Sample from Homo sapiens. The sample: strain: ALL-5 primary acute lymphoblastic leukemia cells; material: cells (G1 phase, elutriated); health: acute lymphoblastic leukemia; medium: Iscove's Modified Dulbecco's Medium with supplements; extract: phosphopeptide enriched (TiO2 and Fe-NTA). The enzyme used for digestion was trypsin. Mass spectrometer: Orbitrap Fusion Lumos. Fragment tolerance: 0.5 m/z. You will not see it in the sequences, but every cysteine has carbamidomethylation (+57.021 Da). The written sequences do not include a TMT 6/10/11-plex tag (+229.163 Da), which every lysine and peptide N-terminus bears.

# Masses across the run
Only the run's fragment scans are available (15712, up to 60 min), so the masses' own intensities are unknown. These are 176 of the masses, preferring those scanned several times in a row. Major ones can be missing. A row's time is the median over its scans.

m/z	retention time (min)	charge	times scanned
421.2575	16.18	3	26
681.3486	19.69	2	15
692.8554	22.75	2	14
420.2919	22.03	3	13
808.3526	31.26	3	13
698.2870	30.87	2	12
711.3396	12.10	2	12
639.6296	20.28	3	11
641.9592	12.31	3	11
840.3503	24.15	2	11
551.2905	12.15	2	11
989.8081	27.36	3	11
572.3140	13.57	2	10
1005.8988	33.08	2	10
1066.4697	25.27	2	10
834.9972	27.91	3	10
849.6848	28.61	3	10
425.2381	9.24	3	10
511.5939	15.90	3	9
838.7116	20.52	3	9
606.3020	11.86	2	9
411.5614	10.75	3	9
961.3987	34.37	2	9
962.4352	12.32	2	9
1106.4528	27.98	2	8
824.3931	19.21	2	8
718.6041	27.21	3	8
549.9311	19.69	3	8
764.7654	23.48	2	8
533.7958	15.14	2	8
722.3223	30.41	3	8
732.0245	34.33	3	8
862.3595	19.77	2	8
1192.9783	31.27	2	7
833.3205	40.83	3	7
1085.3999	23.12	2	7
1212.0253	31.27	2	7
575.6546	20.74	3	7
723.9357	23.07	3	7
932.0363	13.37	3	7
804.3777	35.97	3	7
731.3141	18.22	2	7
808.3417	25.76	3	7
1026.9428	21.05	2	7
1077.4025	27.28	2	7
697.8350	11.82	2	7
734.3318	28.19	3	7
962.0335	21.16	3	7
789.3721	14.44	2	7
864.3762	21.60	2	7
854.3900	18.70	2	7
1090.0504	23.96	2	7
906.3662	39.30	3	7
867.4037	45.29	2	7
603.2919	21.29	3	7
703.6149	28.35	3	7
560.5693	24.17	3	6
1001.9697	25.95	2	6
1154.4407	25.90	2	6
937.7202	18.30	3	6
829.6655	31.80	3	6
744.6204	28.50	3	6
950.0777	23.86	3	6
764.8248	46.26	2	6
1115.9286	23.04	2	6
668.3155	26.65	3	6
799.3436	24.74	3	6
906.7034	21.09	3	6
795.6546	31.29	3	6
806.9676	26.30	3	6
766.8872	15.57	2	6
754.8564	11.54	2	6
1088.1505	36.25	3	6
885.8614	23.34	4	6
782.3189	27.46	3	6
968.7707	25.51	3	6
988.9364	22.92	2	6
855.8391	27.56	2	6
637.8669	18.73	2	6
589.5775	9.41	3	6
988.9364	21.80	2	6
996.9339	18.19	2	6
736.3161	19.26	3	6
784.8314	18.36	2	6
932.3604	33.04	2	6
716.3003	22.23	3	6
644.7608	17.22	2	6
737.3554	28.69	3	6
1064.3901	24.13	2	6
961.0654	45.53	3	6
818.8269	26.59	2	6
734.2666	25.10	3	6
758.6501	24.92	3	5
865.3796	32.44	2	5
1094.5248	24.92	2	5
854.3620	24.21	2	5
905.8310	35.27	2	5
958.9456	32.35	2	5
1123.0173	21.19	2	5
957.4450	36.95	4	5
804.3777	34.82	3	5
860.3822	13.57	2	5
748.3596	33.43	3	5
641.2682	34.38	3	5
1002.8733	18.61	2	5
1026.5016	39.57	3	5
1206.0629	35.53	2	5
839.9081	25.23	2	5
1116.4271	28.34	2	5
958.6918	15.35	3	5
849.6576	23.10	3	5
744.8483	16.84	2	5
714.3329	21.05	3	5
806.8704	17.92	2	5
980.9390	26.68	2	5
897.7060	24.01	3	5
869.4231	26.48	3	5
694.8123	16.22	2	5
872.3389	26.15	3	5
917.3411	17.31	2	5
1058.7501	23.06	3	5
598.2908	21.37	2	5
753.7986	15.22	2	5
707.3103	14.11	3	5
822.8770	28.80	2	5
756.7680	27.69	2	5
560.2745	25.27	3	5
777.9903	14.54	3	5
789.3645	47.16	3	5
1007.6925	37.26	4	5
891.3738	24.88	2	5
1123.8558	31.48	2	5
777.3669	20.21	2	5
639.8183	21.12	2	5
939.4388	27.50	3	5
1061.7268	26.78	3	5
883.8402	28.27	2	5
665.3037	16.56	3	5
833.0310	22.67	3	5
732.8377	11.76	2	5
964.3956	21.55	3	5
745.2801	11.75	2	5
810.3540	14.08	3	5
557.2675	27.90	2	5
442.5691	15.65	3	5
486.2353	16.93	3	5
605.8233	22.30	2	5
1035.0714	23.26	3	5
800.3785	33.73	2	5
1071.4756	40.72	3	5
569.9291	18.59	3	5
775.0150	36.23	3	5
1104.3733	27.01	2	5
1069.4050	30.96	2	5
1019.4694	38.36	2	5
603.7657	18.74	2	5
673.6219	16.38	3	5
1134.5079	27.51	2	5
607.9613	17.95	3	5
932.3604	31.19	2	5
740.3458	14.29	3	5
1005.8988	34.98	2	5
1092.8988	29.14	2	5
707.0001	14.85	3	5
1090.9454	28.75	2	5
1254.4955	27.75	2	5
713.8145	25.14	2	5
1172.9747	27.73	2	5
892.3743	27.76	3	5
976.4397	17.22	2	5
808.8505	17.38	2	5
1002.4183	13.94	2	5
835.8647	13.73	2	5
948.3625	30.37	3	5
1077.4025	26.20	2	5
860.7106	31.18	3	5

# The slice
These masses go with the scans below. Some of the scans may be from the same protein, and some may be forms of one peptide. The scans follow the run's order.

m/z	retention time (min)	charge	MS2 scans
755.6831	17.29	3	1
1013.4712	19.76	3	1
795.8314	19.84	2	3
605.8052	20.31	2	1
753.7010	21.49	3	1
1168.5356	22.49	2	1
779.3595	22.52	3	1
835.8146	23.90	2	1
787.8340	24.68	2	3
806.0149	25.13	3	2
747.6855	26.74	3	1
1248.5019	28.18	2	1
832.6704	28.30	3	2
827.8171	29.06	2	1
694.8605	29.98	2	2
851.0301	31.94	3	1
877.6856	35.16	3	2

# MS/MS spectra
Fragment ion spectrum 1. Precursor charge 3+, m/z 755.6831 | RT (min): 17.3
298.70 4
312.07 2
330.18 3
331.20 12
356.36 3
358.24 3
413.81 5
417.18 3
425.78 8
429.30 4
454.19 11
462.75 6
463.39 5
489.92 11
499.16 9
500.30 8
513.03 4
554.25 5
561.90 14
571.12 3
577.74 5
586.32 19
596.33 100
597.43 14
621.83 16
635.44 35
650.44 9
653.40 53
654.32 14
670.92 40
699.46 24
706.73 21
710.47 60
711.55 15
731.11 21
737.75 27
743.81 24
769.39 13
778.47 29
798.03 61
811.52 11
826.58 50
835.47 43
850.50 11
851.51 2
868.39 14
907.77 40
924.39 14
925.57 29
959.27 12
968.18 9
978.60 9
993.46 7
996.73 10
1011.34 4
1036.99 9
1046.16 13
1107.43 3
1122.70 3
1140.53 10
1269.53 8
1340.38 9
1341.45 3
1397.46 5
Annotated peaks:
331.20: y3 +GVR
596.33: y6 +PPA
298.70: y6^2
653.40: y7 +G
710.47: y8 +G
811.52: y9 +T
868.39: y10 +G
925.57: y11 +G
463.39: y11^2
358.24: b1 +Q
429.30: b2 +A
924.39: b6
1011.34: b7 +S
1140.53: b8 +E
1269.53: b9 +E
670.92: b10^2 +A
1397.46: b11 +G
699.46: b11^2
778.47: b13^2 +GT
835.47: b15^2 +GG
968.18: b18^2 +PPA
1046.16: b20^2 +GV
850.50: y10-18
425.78: y10-18^2
489.92: y12-18^2
554.25: y13-18^2
993.46: b7-18
621.83: b10-98^2
650.44: b11-98^2
769.39: b13-18^2
798.03: b14-18^2
1036.99: b20-18^2
330.18: a1
499.16: y5 or y12^2
635.44: y7-18 or b9^2
826.58: b15-18^2 or b6-98
597.43: y6 isotope
654.32: y7 isotope
711.55: y8 isotope
851.51: y10-18 isotope
Peptide: QAAS(ph)QESEEAGGTGGPPAGVR, probability 0.99

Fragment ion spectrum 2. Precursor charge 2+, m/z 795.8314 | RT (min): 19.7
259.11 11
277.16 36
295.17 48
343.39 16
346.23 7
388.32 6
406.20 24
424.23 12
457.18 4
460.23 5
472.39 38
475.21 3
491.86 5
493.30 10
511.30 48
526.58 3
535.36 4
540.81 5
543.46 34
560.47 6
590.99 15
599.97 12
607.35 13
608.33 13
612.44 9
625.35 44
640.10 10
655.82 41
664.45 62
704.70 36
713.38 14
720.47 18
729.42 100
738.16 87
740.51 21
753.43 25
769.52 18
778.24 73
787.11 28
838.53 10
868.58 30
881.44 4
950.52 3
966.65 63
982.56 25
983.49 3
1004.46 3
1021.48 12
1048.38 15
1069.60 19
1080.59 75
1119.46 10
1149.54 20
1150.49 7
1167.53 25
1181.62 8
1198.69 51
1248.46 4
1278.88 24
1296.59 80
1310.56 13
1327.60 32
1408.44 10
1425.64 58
Annotated peaks:
295.17: y2 +EM(ox)
424.23: y3 +E
511.30: y4 +S
625.35: y5 +N
753.43: y6 +Q
881.44: y7 +Q
1048.38: y8 +S(ph)
1119.46: y9 +A
1248.46: y10 +E
343.39: b1 +L
472.39: b2 +E
543.46: b3 +A
838.53: b5 +S(ph)Q
966.65: b6 +Q
1080.59: b7 +N
1167.53: b8 +S
1296.59: b9 +E
1425.64: b10 +E
277.16: y2-18
406.20: y3-18
493.30: y4-18
607.35: y5-18
608.33: y5-17
950.52: y8-98
1021.48: y9-98
612.44: b4-98
740.51: b5-98
868.58: b6-98
982.56: b7-98
1069.60: b8-98
1149.54: b8-18
1198.69: b9-98
787.11: parent-18^2
983.49: b7-98 isotope
Peptide: LEAS(ph)QQNSEEM(ox), probability 0.99

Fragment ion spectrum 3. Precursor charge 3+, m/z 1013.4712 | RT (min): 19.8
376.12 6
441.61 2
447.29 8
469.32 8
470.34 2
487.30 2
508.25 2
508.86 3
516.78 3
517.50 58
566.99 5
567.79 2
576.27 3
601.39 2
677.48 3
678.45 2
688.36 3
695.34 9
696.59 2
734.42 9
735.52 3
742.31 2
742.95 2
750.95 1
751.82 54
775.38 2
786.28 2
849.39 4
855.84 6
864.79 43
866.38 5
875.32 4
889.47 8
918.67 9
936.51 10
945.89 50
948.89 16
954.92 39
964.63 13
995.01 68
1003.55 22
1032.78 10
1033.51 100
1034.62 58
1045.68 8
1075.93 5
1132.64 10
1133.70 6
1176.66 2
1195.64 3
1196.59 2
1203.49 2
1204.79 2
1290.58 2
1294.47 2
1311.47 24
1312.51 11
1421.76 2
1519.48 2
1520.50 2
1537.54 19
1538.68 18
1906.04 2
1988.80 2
Annotated peaks:
376.12: y1 +K
447.29: y2 +A
576.27: y3 +E
677.48: y4 +T
734.42: y5 +G
849.39: y6 +D
936.51: y7 +S
1033.51: y8 +P
517.50: y8^2
566.99: y9^2 +V
1290.58: y11 +SA
751.82: y13^2 +PN
864.79: y15^2 +PE
948.89: y17^2 +PA
1075.93: y19^2 +SS(ph)
487.30: b2 +QE
601.39: b3 +N
688.36: b4 +S
775.38: b5 +S
889.47: b6 +N
1311.47: b10
1537.54: b12 +PE
875.32: b14^2 +PN
918.67: b15^2 +S
1003.55: b17^2 +AV
954.92: b17-98^2
678.45: y4 isotope
735.52: y5 isotope
1034.62: y8 isotope
1312.51: b10 isotope
1538.68: b12 isotope
Peptide: QENSSNSS(ph)PAPEPNSAVPSDGTEAK, probability 0.75; else QENSSNS(ph)SPAPEPNSAVPSDGTEAK, probability 0.20

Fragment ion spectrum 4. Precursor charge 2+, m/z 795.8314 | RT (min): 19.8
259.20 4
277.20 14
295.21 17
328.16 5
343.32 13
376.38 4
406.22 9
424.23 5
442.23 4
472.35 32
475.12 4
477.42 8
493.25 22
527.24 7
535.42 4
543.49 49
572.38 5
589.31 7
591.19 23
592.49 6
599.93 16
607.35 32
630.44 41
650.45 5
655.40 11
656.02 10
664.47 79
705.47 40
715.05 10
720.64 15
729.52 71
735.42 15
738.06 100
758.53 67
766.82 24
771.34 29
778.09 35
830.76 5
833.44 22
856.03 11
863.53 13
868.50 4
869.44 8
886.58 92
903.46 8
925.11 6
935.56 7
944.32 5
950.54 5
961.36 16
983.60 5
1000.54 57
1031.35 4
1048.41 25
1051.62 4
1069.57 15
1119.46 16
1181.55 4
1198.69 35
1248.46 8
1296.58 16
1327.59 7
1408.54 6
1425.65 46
Same precursor as scan 2 and at about the same time. A modification may sit on another residue here, which would move the fragments between the two sites. Shared peaks include that scan's b3, b9, b10, y2, y3, y8, y9 and y10.
Annotated peaks:
295.21: y2 +EM(ox)
424.23: y3 +E
591.19: y4 +S(ph)
705.47: y5 +N
833.44: y6 +Q
961.36: y7 +Q
1048.41: y8 +S
1119.46: y9 +A
1248.46: y10 +E
343.32: b1 +L
472.35: b2 +E
543.49: b3 +A
630.44: b4 +S
758.53: b5 +Q
886.58: b6 +Q
1000.54: b7 +N
1296.58: b9 +S(ph)E
1425.65: b10 +E
277.20: y2-18
406.22: y3-18
493.25: y4-98
607.35: y5-98
735.42: y6-98
863.53: y7-98
944.32: y7-17
950.54: y8-98
1031.35: y8-17
868.50: b6-18
869.44: b6-17
983.60: b7-17
1069.57: b8-98
1198.69: b9-98
1327.59: b10-98
1408.54: b10-17
Peptide: LEASQQNS(ph)EEM(ox), probability 0.99

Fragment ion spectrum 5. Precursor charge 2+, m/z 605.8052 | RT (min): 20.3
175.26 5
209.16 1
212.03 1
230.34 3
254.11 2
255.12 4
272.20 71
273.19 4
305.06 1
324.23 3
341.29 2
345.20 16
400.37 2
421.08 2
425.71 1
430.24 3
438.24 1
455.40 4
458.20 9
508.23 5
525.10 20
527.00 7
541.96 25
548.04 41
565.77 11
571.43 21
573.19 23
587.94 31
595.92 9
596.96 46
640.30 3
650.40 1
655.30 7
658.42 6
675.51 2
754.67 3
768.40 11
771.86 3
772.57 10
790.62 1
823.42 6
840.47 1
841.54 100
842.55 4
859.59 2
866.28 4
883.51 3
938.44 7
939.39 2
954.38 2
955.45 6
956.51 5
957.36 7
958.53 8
Annotated peaks:
175.26: y1 +R
272.20: y2 +P
640.30: y5 +SNS(ph)
345.20: b1 +D
458.20: b2 +L
571.43: b3 +I
658.42: b4 +S
772.57: b5 +N
254.11: y2-18
255.12: y2-17
341.29: y3-98
455.40: y4-98
655.30: y6-98
768.40: y7-98
841.54: b6-98
938.44: b7-98
430.24: a2
596.96: parent-18^2
842.55: b6-98 isotope
Peptide: DLISNS(ph)PR, probability 0.99

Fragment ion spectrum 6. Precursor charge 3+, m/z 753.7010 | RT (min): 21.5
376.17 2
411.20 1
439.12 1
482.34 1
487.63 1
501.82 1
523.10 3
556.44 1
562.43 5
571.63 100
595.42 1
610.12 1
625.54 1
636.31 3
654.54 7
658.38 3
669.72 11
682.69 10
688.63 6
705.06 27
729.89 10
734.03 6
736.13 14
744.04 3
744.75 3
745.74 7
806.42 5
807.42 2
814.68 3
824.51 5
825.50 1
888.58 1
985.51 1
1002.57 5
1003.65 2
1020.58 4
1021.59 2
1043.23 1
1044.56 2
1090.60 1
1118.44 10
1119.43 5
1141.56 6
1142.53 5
Annotated peaks:
1044.56: y10
1141.56: y11 +P
571.63: y11^2
669.72: y13^2 +PV
1118.44: b8
736.13: b12^2
562.43: y11-18^2
636.31: b4-18
1020.58: b8-98
1021.59: b8-98 isotope
1119.43: b8 isotope
1142.53: y11 isotope
Peptide: SS(ph)GLST(ph)PVPPSAGHLAHVR, probability 0.30; else S(ph)SGLST(ph)PVPPSAGHLAHVR, probability 0.30; else SS(ph)GLS(ph)TPVPPSAGHLAHVR, probability 0.15; else S(ph)SGLS(ph)TPVPPSAGHLAHVR, probability 0.15

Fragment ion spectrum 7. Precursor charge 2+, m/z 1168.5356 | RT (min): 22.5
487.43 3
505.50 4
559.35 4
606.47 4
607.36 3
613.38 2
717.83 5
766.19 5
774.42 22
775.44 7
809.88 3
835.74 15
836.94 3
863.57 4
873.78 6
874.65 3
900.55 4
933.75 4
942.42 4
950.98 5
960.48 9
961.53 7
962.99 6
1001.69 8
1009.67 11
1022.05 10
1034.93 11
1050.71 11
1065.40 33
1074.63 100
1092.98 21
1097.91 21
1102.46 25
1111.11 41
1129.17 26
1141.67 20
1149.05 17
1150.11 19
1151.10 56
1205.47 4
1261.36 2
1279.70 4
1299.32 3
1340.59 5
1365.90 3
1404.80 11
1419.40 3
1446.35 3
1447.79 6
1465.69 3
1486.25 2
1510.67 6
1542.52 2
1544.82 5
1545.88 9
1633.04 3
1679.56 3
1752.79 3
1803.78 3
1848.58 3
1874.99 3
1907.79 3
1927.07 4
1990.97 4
Annotated peaks:
559.35: y5
774.42: y8 +GGT
960.48: y10 +SV
505.50: b3 +TSS
606.47: b4 +T
766.19: b5 +C
942.42: y10-18
1465.69: y14-18
1907.79: y19-98
487.43: b3-18
1544.82: b12-18
775.44: y8 isotope
Peptide: TSSTCSNES(ph)LSVGGTSVTPR, probability 0.45; else TSSTCS(ph)NESLSVGGTSVTPR, probability 0.35; else TSSTCSNESLS(ph)VGGTSVTPR, probability 0.05

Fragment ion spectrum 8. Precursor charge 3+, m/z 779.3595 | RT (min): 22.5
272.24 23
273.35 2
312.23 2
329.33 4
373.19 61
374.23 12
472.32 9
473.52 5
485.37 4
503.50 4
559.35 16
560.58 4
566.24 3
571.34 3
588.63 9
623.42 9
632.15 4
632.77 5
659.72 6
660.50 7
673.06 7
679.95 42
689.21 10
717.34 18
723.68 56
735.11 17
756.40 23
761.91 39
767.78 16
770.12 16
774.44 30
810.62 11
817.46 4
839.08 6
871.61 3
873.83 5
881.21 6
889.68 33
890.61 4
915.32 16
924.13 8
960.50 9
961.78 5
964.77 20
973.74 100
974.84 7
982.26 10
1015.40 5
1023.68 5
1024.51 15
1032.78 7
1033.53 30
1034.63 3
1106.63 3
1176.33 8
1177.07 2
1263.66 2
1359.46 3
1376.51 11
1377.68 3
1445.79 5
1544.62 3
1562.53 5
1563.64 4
Annotated peaks:
272.24: y2 +PR
373.19: y3 +T
472.32: y4 +V
559.35: y5 +S
660.50: y6 +T
717.34: y7 +G
774.44: y8 +G
960.50: y10 +SV
1176.33: b8
588.63: b8^2
1376.51: b10 +SL
689.21: b10^2
1562.53: b12 +SV
810.62: b13^2 +G
839.08: b14^2 +G
889.68: b15^2 +T
982.26: b17^2 +SV
756.40: y8-18
915.32: b6-18
679.95: b10-18^2
1544.62: b12-18
924.13: b16-18^2
973.74: b17-18^2
374.23: y3 isotope
1377.68: b10 isotope
1563.64: b12 isotope
Peptide: TSS(ph)TCSNESLSVGGTSVTPR, probability 0.25; else TS(ph)STCSNESLSVGGTSVTPR, probability 0.25; else TSSTCS(ph)NESLSVGGTSVTPR, probability 0.25; else TSST(ph)CSNESLSVGGTSVTPR, probability 0.10

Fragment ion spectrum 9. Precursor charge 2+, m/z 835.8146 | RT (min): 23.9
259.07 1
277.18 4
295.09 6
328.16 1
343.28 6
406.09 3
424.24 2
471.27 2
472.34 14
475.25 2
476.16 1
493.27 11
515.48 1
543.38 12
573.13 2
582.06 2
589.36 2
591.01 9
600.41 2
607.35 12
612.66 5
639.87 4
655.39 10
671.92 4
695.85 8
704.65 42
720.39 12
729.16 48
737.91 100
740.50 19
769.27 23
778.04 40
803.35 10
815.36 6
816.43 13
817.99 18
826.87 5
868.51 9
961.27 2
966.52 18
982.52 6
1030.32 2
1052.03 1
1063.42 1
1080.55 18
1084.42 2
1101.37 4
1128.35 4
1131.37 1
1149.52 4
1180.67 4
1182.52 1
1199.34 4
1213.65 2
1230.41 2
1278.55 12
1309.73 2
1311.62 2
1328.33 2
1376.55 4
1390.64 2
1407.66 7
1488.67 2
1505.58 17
Against scan 2, the neutral mass is about 79.97 Da heavier. Shared peaks include scan 2's b1, b2, b3, b6, b7, y2 and y3. Moved by the same mass: scan 2's b9 to 1376.55, b10 to 1505.58, y4 to 591.01, y7 to 961.27, y8 to 1128.35.
Annotated peaks:
295.09: y2 +EM(ox)
424.24: y3 +E
591.01: y4 +S(ph)
961.27: y7 +QQN
1128.35: y8 +S(ph)
1199.34: y9 +A
1328.33: y10 +E
343.28: b1 +L
472.34: b2 +E
543.38: b3 +A
966.52: b6 +S(ph)QQ
1080.55: b7 +N
1376.55: b9 +S(ph)E
1505.58: b10 +E
277.18: y2-18
406.09: y3-18
493.27: y4-98
607.35: y5-98
815.36: y6-18
1030.32: y8-98
1101.37: y9-98
740.50: b5-98
868.51: b6-98
982.52: b7-98
1149.52: b8-98
1278.55: b9-98
1407.66: b10-98
826.87: parent-18^2
Peptide: LEAS(ph)QQNS(ph)EEM(ox), probability 0.99

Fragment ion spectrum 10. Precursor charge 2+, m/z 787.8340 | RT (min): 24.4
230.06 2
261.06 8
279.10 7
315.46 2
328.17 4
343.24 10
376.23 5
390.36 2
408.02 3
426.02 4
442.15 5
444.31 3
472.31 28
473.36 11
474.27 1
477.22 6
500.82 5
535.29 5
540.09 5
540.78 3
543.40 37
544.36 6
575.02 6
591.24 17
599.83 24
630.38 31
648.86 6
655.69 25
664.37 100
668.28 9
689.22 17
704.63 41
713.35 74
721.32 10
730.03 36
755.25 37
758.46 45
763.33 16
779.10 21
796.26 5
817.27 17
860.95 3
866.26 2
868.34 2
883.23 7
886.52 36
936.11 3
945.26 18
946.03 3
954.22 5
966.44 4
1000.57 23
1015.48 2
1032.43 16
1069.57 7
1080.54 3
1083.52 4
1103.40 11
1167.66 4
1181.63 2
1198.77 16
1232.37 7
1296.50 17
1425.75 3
Compared with scan 2, this peptide measures about 15.99 Da lighter. Recurring here: that scan's b1, b2, b3, b8, b9 and b10. Shifted by that mass: scan 2's y2 to 279.10, y3 to 408.02, y8 to 1032.43, y9 to 1103.40, y10 to 1232.37.
Annotated peaks:
279.10: y2 +EM
408.02: y3 +E
575.02: y4 +S(ph)
689.22: y5 +N
817.27: y6 +Q
945.26: y7 +Q
1032.43: y8 +S
1103.40: y9 +A
1232.37: y10 +E
343.24: b1 +L
472.31: b2 +E
543.40: b3 +A
630.38: b4 +S
758.46: b5 +Q
886.52: b6 +Q
1000.57: b7 +N
1167.66: b8 +S(ph)
1296.50: b9 +E
1425.75: b10 +E
261.06: y2-18
477.22: y4-98
591.24: y5-98
1069.57: b8-98
1198.77: b9-98
444.31: a2
779.10: parent-18^2
473.36: b2 isotope
544.36: b3 isotope
Peptide: LEASQQNS(ph)EEM, probability 0.99

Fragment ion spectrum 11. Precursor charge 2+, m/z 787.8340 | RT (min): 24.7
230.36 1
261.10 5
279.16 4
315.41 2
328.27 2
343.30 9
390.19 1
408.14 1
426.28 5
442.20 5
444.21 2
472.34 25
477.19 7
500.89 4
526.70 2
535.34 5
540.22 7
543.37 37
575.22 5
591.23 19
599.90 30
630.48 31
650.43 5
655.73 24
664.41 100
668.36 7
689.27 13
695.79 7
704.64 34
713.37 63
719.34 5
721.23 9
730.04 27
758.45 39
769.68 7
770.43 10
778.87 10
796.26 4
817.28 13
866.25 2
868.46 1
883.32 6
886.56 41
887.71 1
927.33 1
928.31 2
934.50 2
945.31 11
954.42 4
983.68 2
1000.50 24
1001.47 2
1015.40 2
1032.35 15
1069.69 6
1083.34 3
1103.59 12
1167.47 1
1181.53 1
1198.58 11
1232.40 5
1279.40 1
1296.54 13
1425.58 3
Same precursor as scan 10 and at about the same time. Shared peaks include that scan's y3, y4, y5, y6, y7, y8, y9 and y10.
Annotated peaks:
279.16: y2 +EM
408.14: y3 +E
575.22: y4 +S(ph)
689.27: y5 +N
817.28: y6 +Q
945.31: y7 +Q
1032.35: y8 +S
1103.59: y9 +A
1232.40: y10 +E
343.30: b1 +L
472.34: b2 +E
543.37: b3 +A
630.48: b4 +S
758.45: b5 +Q
886.56: b6 +Q
1000.50: b7 +N
1167.47: b8 +S(ph)
1296.54: b9 +E
1425.58: b10 +E
261.10: y2-18
390.19: y3-18
477.19: y4-98
591.23: y5-98
719.34: y6-98
927.33: y7-18
928.31: y7-17
934.50: y8-98
868.46: b6-18
983.68: b7-17
1069.69: b8-98
1198.58: b9-98
664.41: b10-98^2
444.21: a2
778.87: parent-18^2
887.71: b6 isotope
1001.47: b7 isotope
Peptide: LEASQQNS(ph)EEM, probability 0.99

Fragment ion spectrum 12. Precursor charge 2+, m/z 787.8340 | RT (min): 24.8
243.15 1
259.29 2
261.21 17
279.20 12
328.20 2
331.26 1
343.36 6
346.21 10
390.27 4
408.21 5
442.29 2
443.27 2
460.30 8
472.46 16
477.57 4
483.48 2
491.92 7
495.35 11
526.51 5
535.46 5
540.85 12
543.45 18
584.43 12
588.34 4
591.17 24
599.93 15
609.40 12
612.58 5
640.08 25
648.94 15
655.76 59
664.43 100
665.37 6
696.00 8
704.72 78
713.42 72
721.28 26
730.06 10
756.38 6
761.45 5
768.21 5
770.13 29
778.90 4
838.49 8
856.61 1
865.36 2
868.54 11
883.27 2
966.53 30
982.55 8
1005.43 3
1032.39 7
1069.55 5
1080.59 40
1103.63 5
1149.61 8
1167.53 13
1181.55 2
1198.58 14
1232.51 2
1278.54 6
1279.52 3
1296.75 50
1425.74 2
Same precursor as scan 10 and at about the same time. A modification may sit on another residue here, which would move the fragments between the two sites. Recurring here: that scan's b3, b8, b9, b10, y2, y3, y8 and y9.
Annotated peaks:
279.20: y2 +EM
408.21: y3 +E
495.35: y4 +S
609.40: y5 +N
1032.39: y8 +S(ph)QQ
1103.63: y9 +A
343.36: b1 +L
472.46: b2 +E
543.45: b3 +A
838.49: b5 +S(ph)Q
966.53: b6 +Q
1080.59: b7 +N
1167.53: b8 +S
1296.75: b9 +E
1425.74: b10 +E
261.21: y2-18
390.27: y3-18
591.17: y5-18
1005.43: y9-98
612.58: b4-98
868.54: b6-98
982.55: b7-98
1069.55: b8-98
1149.61: b8-18
1198.58: b9-98
1278.54: b9-18
778.90: parent-18^2
Peptide: LEAS(ph)QQNSEEM, probability 0.99

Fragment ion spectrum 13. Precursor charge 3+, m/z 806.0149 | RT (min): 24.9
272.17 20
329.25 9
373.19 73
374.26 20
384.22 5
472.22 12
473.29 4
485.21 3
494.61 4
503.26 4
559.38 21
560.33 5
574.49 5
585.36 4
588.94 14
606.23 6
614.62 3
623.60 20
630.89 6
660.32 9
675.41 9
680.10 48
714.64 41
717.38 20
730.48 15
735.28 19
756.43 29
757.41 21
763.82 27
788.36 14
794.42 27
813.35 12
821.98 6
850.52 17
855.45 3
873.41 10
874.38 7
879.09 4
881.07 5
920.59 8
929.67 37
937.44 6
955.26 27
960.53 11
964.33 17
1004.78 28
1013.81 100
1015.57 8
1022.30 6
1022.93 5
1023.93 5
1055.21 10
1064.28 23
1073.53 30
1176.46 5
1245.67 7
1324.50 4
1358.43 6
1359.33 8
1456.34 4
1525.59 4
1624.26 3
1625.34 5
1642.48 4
Annotated peaks:
272.17: y2 +PR
373.19: y3 +T
472.22: y4 +V
559.38: y5 +S
660.32: y6 +T
717.38: y7 +G
873.41: y9 +VG
960.53: y10 +S
1073.53: y11 +L
606.23: b4
1176.46: b8
588.94: b8^2
1642.48: b12
821.98: b12^2
850.52: b13^2 +G
879.09: b14^2 +G
929.67: b15^2 +T
756.43: y8-18
855.45: y9-18
1358.43: b10-98
680.10: b10-98^2
1525.59: b11-18
920.59: b15-18^2
1013.81: b17-18^2
1023.93: b18-98^2
964.33: b16-18^2 or b16-17^2
374.26: y3 isotope
473.29: y4 isotope
560.33: y5 isotope
874.38: y9 isotope
Peptide: TSSTCS(ph)NES(ph)LSVGGTSVTPR, probability 0.50; else TS(ph)STCSNES(ph)LSVGGTSVTPR, probability 0.15; else T(ph)SSTCSNES(ph)LSVGGTSVTPR, probability 0.10; else TSS(ph)TCSNES(ph)LSVGGTSVTPR, probability 0.10

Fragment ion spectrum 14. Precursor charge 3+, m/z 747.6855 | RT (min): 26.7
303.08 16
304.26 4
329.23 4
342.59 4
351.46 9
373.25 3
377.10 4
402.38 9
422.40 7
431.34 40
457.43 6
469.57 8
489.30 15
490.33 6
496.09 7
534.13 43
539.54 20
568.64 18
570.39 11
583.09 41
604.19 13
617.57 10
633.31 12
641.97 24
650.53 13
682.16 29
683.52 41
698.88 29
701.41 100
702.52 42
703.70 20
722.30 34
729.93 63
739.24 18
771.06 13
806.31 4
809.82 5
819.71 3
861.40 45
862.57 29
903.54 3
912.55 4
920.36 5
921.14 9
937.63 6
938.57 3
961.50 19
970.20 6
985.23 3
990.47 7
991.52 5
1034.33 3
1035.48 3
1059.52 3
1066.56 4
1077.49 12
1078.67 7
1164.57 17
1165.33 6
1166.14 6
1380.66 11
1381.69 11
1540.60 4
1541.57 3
Annotated peaks:
402.38: y3 +VQR
489.30: y4 +S
701.41: y6 +PD
351.46: y6^2
861.40: y7 +C
431.34: y7^2
990.47: y8 +E
1077.49: y9 +S
539.54: y9^2
329.23: b1 +V
457.43: b2 +Q
570.39: b3 +L
683.52: b4 +L
1164.57: b8
583.09: b8^2
1380.66: b10 +SE
920.36: b14^2
970.20: b15^2 +V
1059.52: y9-18
937.63: b7-98
1066.56: b8-98
534.13: b8-98^2
617.57: b9-18^2
641.97: b10-98^2
722.30: b11-98^2
921.14: b15-98^2
985.23: b16-98^2
303.08: y2 or y5^2
604.19: y5 or y10^2
490.33: y4 isotope
702.52: y6 isotope
862.57: y7 isotope
938.57: b7-98 isotope
991.52: y8 isotope
1078.67: y9 isotope
1381.69: b10 isotope
Peptide: VQLLGS(ph)QESECPDSVQR, probability 0.99

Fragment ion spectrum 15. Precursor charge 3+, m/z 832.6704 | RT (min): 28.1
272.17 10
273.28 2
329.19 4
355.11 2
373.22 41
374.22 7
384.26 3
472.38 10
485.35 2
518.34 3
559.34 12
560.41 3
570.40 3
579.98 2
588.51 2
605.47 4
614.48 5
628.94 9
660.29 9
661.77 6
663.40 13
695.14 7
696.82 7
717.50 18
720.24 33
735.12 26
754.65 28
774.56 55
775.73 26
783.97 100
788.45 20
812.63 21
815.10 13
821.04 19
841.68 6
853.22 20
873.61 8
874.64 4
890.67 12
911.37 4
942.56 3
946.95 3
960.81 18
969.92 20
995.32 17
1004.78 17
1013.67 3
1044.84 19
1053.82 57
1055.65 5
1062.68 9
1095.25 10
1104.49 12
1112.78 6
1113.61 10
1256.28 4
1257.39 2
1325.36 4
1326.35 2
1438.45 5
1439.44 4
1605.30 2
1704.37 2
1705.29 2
Annotated peaks:
272.17: y2 +PR
373.22: y3 +T
472.38: y4 +V
559.34: y5 +S
660.29: y6 +T
717.50: y7 +G
774.56: y8 +G
873.61: y9 +V
628.94: b8^2
812.63: b11^2 +S(ph)LS
890.67: b13^2 +VG
1062.68: b17^2
942.56: y10-18
1055.65: y11-18
588.51: b4-98
995.32: b6-18
1325.36: b9-98
663.40: b9-98^2
1438.45: b10-98
720.24: b10-98^2
841.68: b13-98^2
1053.82: b17-18^2
1112.78: b19-98^2
960.81: y10 or b15-18^2
374.22: y3 isotope
560.41: y5 isotope
775.73: y8 isotope
874.64: y9 isotope
1326.35: b9-98 isotope
1439.44: b10-98 isotope
Peptide: T(ph)SSTCS(ph)NES(ph)LSVGGTSVTPR, probability 0.20; else TS(ph)STCS(ph)NES(ph)LSVGGTSVTPR, probability 0.15; else TSS(ph)TCS(ph)NES(ph)LSVGGTSVTPR, probability 0.10; else TSST(ph)CS(ph)NES(ph)LSVGGTSVTPR, probability 0.10

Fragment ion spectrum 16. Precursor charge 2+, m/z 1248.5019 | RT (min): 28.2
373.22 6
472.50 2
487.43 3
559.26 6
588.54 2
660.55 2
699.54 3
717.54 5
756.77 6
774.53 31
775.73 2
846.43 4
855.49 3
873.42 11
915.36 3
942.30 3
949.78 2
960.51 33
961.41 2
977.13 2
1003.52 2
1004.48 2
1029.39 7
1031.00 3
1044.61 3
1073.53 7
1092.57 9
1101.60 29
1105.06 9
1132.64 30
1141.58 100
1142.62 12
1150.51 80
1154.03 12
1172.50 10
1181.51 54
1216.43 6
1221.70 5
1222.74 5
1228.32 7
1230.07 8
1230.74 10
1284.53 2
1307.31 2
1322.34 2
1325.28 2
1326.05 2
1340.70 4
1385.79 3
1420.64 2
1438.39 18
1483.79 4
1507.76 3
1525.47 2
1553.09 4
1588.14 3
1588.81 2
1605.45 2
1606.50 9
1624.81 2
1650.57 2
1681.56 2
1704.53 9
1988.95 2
Annotated peaks:
373.22: y3 +TPR
559.26: y5 +SV
717.54: y7 +GT
774.53: y8 +G
873.42: y9 +V
960.51: y10 +S
1073.53: y11 +L
1483.79: y14 +NES(ph)
846.43: b5
855.49: y9-18
1385.79: y14-98
487.43: b3-98
915.36: b6-98
1029.39: b7-98
1325.28: b9-98
1438.39: b10-98
1525.47: b11-98
1605.45: b11-18
1606.50: b11-17
1704.53: b12-18
1681.56: b13-98
1228.32: a8
961.41: y10 isotope
Peptide: T(ph)SSTCS(ph)NES(ph)LSVGGTSVTPR, probability 0.35; else TSS(ph)TCS(ph)NES(ph)LSVGGTSVTPR, probability 0.30; else TS(ph)STCS(ph)NES(ph)LSVGGTSVTPR, probability 0.25; else TSST(ph)CS(ph)NES(ph)LSVGGTSVTPR, probability 0.05

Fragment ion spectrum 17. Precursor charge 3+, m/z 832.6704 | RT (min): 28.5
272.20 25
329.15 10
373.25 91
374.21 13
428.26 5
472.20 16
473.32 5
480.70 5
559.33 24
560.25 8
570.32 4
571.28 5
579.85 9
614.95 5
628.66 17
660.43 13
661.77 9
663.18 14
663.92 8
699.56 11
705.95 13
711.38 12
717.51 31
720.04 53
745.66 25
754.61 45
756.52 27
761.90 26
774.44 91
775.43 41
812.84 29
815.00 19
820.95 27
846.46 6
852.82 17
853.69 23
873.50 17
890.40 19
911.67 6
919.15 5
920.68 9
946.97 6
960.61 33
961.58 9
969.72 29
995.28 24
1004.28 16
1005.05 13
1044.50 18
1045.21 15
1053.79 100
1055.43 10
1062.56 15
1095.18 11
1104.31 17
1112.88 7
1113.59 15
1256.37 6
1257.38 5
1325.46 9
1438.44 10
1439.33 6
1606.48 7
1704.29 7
Annotated peaks:
272.20: y2 +PR
373.25: y3 +T
559.33: y5 +SV
660.43: y6 +T
717.51: y7 +G
774.44: y8 +G
873.50: y9 +V
960.61: y10 +S
480.70: y10^2
846.46: b5
1256.37: b8 +S(ph)NE
890.40: b13^2
919.15: b14^2 +G
969.72: b15^2 +T
1062.56: b17^2 +SV
756.52: y8-18
995.28: b6-18
1325.46: b9-98
720.04: b10-98^2
1606.48: b11-17
852.82: b12-18^2
920.68: b15-98^2
1053.79: b17-18^2
374.21: y3 isotope
560.25: y5 isotope
775.43: y8 isotope
961.58: y10 isotope
1257.38: b8 isotope
Peptide: T(ph)SSTCS(ph)NES(ph)LSVGGTSVTPR, probability 0.20; else TS(ph)STCS(ph)NES(ph)LSVGGTSVTPR, probability 0.10; else T(ph)S(ph)STCSNES(ph)LSVGGTSVTPR, probability 0.10; else T(ph)SS(ph)TCSNES(ph)LSVGGTSVTPR, probability 0.10

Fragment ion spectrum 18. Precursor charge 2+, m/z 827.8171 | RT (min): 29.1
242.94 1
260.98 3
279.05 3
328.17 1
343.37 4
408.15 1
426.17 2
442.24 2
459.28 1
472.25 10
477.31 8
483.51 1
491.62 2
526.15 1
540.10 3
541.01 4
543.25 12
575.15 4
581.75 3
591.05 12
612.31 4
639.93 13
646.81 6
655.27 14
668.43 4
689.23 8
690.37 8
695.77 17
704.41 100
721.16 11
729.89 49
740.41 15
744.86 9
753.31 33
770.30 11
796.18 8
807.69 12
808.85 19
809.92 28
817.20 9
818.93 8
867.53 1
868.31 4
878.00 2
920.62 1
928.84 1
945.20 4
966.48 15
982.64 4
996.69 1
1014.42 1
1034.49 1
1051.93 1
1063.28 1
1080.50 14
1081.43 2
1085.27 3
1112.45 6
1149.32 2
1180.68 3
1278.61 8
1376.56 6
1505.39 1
Relative to scan 10, this peptide measures about 79.97 Da heavier. Recurring here: scan 10's b2, b3, y2, y3, y4, y5, y6 and y7. Shifted by that mass: scan 10's b6 to 966.48, b7 to 1080.50, b9 to 1376.56, y8 to 1112.45.
Annotated peaks:
279.05: y2 +EM
408.15: y3 +E
575.15: y4 +S(ph)
689.23: y5 +N
817.20: y6 +Q
945.20: y7 +Q
1112.45: y8 +S(ph)
343.37: b1 +L
472.25: b2 +E
543.25: b3 +A
966.48: b6 +S(ph)QQ
1080.50: b7 +N
1376.56: b9 +S(ph)E
260.98: y2-18
591.05: y5-98
1014.42: y8-98
1085.27: y9-98
612.31: b4-98
740.41: b5-98
868.31: b6-98
982.64: b7-98
1278.61: b9-98
704.41: b10-98^2
818.93: parent-18^2
1081.43: b7 isotope
Peptide: LEAS(ph)QQNS(ph)EEM, probability 0.99

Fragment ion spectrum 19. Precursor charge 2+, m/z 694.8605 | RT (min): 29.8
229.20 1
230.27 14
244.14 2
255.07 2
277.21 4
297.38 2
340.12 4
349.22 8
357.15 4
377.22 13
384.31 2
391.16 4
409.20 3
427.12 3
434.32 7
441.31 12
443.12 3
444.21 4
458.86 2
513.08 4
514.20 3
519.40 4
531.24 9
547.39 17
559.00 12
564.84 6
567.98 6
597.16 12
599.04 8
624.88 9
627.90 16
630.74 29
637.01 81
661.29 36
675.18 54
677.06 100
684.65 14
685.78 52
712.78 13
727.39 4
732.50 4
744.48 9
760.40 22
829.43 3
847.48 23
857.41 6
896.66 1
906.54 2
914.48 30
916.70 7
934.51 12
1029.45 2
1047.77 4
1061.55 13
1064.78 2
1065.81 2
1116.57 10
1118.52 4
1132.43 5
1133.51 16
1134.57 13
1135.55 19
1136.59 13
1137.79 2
Annotated peaks:
377.22: b1 +F
434.32: b2 +G
547.39: b3 +L
661.29: b4 +N
760.40: b5 +V
847.48: b6 +S
934.51: b7 +S
244.14: y2-98
357.15: y3-98
444.21: y4-98
531.24: y5-98
744.48: y7-98
857.41: y8-98
914.48: y9-98
829.43: b6-18
1116.57: b9-98
349.22: a1
519.40: a3
732.50: a5
906.54: a7
685.78: parent-18^2
Peptide: FGLNVSSIS(ph)R, probability 0.98

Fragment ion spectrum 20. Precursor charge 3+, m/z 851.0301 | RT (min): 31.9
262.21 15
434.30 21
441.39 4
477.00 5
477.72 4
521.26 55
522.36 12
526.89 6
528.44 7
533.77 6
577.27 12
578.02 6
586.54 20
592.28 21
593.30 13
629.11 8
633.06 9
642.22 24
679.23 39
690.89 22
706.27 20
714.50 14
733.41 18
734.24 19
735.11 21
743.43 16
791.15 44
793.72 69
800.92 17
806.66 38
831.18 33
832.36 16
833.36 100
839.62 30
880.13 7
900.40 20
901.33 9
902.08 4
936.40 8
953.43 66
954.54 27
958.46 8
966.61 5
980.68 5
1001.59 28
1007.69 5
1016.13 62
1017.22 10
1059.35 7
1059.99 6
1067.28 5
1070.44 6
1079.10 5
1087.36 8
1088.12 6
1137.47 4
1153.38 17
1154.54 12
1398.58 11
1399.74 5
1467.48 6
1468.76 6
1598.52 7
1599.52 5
Annotated peaks:
262.21: y2 +SR
434.30: y4 +GD
521.26: y5 +S
592.28: y6 +A
706.27: y7 +N
953.43: y9 +CS
533.77: y10^2 +L
1153.38: y11 +S
577.27: y11^2
642.22: y12^2 +E
441.39: b3 +GPG
528.44: b4 +S
714.50: b5 +W
900.40: b6 +W
1001.59: b7 +T
1398.58: b10 +S(ph)TE
743.43: b11^2 +S
1598.52: b12 +L
880.13: b13^2 +C
980.68: b15^2 +SN
1016.13: b16^2 +A
1059.35: b17^2 +S
936.40: y9-17
633.06: y12-18^2
1070.44: b8-98
586.54: b9-98^2
690.89: b10-18^2
734.24: b11-18^2
791.15: b12-18^2
831.18: b13-98^2
1079.10: b18-18^2
522.36: y5 isotope
901.33: b6 isotope
954.54: y9 isotope
1154.54: y11 isotope
1399.74: b10 isotope
1599.52: b12 isotope
Peptide: GPGSWWTS(ph)TESLCSNASGDSR, probability 0.85; else GPGSWWTST(ph)ESLCSNASGDSR, probability 0.05

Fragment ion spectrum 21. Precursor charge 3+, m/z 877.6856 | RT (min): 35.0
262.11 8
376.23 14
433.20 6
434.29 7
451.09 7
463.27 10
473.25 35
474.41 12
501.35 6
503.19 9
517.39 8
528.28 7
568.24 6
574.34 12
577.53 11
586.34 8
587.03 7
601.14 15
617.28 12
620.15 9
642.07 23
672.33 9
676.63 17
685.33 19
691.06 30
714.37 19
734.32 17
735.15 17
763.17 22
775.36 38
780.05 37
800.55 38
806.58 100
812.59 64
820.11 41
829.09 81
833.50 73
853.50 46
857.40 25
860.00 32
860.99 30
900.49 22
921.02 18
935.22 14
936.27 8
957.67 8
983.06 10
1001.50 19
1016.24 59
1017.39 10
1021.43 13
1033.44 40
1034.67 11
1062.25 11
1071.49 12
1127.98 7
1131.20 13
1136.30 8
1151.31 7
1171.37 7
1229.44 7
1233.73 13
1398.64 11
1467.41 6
Against scan 20, the neutral mass is about 79.97 Da heavier. Shared peaks include scan 20's b4, b5, b6, b7, b10, b16^2, y2 and y4. Shifted by that mass, divided by the ion's charge: that scan's y5 to 601.14, y6 to 672.33, y9 to 1033.44, y11^2 to 617.28.
Annotated peaks:
262.11: y2 +SR
434.29: y4 +GD
601.14: y5 +S(ph)
672.33: y6 +A
1033.44: y9 +CSN
517.39: y9^2
617.28: y11^2 +SL
528.28: b4
714.37: b5 +W
900.49: b6 +W
1001.50: b7 +T
501.35: b7^2
1398.64: b10 +S(ph)TE
1016.24: b16^2
1127.98: b18^2 +S(ph)G
1229.44: b20^2 +DS
503.19: y5-98
775.36: y8-98
568.24: y11-98^2
857.40: y15-18^2
586.34: b9-98^2
691.06: b10-18^2
734.32: b11-18^2
Peptide: GPGSWWTS(ph)TESLCSNAS(ph)GDSR, probability 0.65; else GPGSWWTST(ph)ESLCSNAS(ph)GDSR, probability 0.10; else GPGSWWTS(ph)TESLCSNASGDS(ph)R, probability 0.10; else GPGSWWTSTES(ph)LCSNAS(ph)GDSR, probability 0.05

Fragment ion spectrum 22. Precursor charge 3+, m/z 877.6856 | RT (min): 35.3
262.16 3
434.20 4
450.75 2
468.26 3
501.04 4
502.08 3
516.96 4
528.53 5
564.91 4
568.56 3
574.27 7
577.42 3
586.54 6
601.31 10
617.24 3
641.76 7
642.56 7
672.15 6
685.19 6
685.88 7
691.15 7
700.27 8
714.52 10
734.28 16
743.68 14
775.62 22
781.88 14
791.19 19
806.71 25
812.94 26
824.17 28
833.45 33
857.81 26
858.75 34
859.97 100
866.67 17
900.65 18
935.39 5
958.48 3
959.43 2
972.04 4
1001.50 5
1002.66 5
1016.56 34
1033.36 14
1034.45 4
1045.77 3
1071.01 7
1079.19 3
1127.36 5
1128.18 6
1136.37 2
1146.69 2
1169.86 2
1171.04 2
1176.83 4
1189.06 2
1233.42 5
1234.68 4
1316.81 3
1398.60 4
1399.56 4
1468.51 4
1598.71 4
Against scan 20, this peptide measures about 79.97 Da heavier. Recurring here: that scan's b5, b6, b7, b10, b11^2, b12, y2 and y4. Moved by the same mass, divided by the ion's charge: that scan's y5 to 601.31, y9 to 1033.36, y11 to 1233.42, y11^2 to 617.24.
Annotated peaks:
262.16: y2 +SR
434.20: y4 +GD
601.31: y5 +S(ph)
1033.36: y9
1146.69: y10 +L
1233.42: y11 +S
617.24: y11^2
866.67: y15^2
528.53: b4
714.52: b5 +W
900.65: b6 +W
1001.50: b7 +T
1398.60: b10 +S(ph)TE
743.68: b11^2 +S
1598.71: b12 +L
1128.18: b18^2
574.27: y6-98
775.62: y8-98
935.39: y9-98
468.26: y9-98^2
568.56: y11-98^2
734.28: b11-18^2
791.19: b12-18^2
1079.19: b18-98^2
1034.45: y9 isotope
1399.56: b10 isotope
Peptide: GPGSWWTS(ph)TESLCSNAS(ph)GDSR, probability 0.85; else GPGSWWTST(ph)ESLCSNAS(ph)GDSR, probability 0.05

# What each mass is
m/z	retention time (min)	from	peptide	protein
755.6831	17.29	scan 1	QAAS(ph)QESEEAGGTGGPPAGVR	KANK2
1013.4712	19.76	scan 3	QENSSNSS(ph)PAPEPNSAVPSDGTEAK (site uncertain)	BCL7A
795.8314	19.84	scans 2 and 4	LEASQQNS(ph)EEM(ox)	BCL7A
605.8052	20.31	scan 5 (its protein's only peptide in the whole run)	DLISNS(ph)PR	POLR2C (rests on one peptide)
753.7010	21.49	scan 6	SS(ph)GLST(ph)PVPPSAGHLAHVR (site uncertain)	KANK2
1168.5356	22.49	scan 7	TSSTCSNES(ph)LSVGGTSVTPR (site uncertain)	TBC1D4 (or a close relative)
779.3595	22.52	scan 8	TSS(ph)TCSNESLSVGGTSVTPR (site uncertain)	TBC1D4 (or a close relative)
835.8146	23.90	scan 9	LEAS(ph)QQNS(ph)EEM(ox)	BCL7A
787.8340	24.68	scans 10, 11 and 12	LEASQQNS(ph)EEM	BCL7A
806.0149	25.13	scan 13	TSSTCS(ph)NES(ph)LSVGGTSVTPR (site uncertain)	TBC1D4 (or a close relative)
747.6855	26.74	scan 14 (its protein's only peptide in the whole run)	VQLLGS(ph)QESECPDSVQR	PPP1R15B (rests on one peptide)
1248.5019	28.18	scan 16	T(ph)SSTCS(ph)NES(ph)LSVGGTSVTPR (site uncertain)	TBC1D4 (or a close relative)
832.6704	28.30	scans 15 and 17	T(ph)SSTCS(ph)NES(ph)LSVGGTSVTPR (only a guess)	TBC1D4 (or a close relative), if the peptide is right
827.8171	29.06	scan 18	LEAS(ph)QQNS(ph)EEM	BCL7A
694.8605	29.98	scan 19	FGLNVSSIS(ph)R	SARNP
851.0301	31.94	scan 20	GPGSWWTS(ph)TESLCSNASGDSR (site uncertain)	KANK2
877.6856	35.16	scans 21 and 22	GPGSWWTS(ph)TESLCSNAS(ph)GDSR (site uncertain)	KANK2

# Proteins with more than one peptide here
- Scans 1, 6, 20, 21 and 22: 3 peptides of KN motif and ankyrin repeat domain-containing protein 2 (KANK2, Q63ZY3). These scans cover residues 76-96, 171-189 and 460-480 of its 851 residues.
- Scans 2, 3, 4, 9, 10, 11, 12 and 18: 2 peptides of B-cell CLL/lymphoma 7 protein family member A (BCL7A, Q4VC05). These scans cover residues 107-131 and 200-210 of its 210 residues.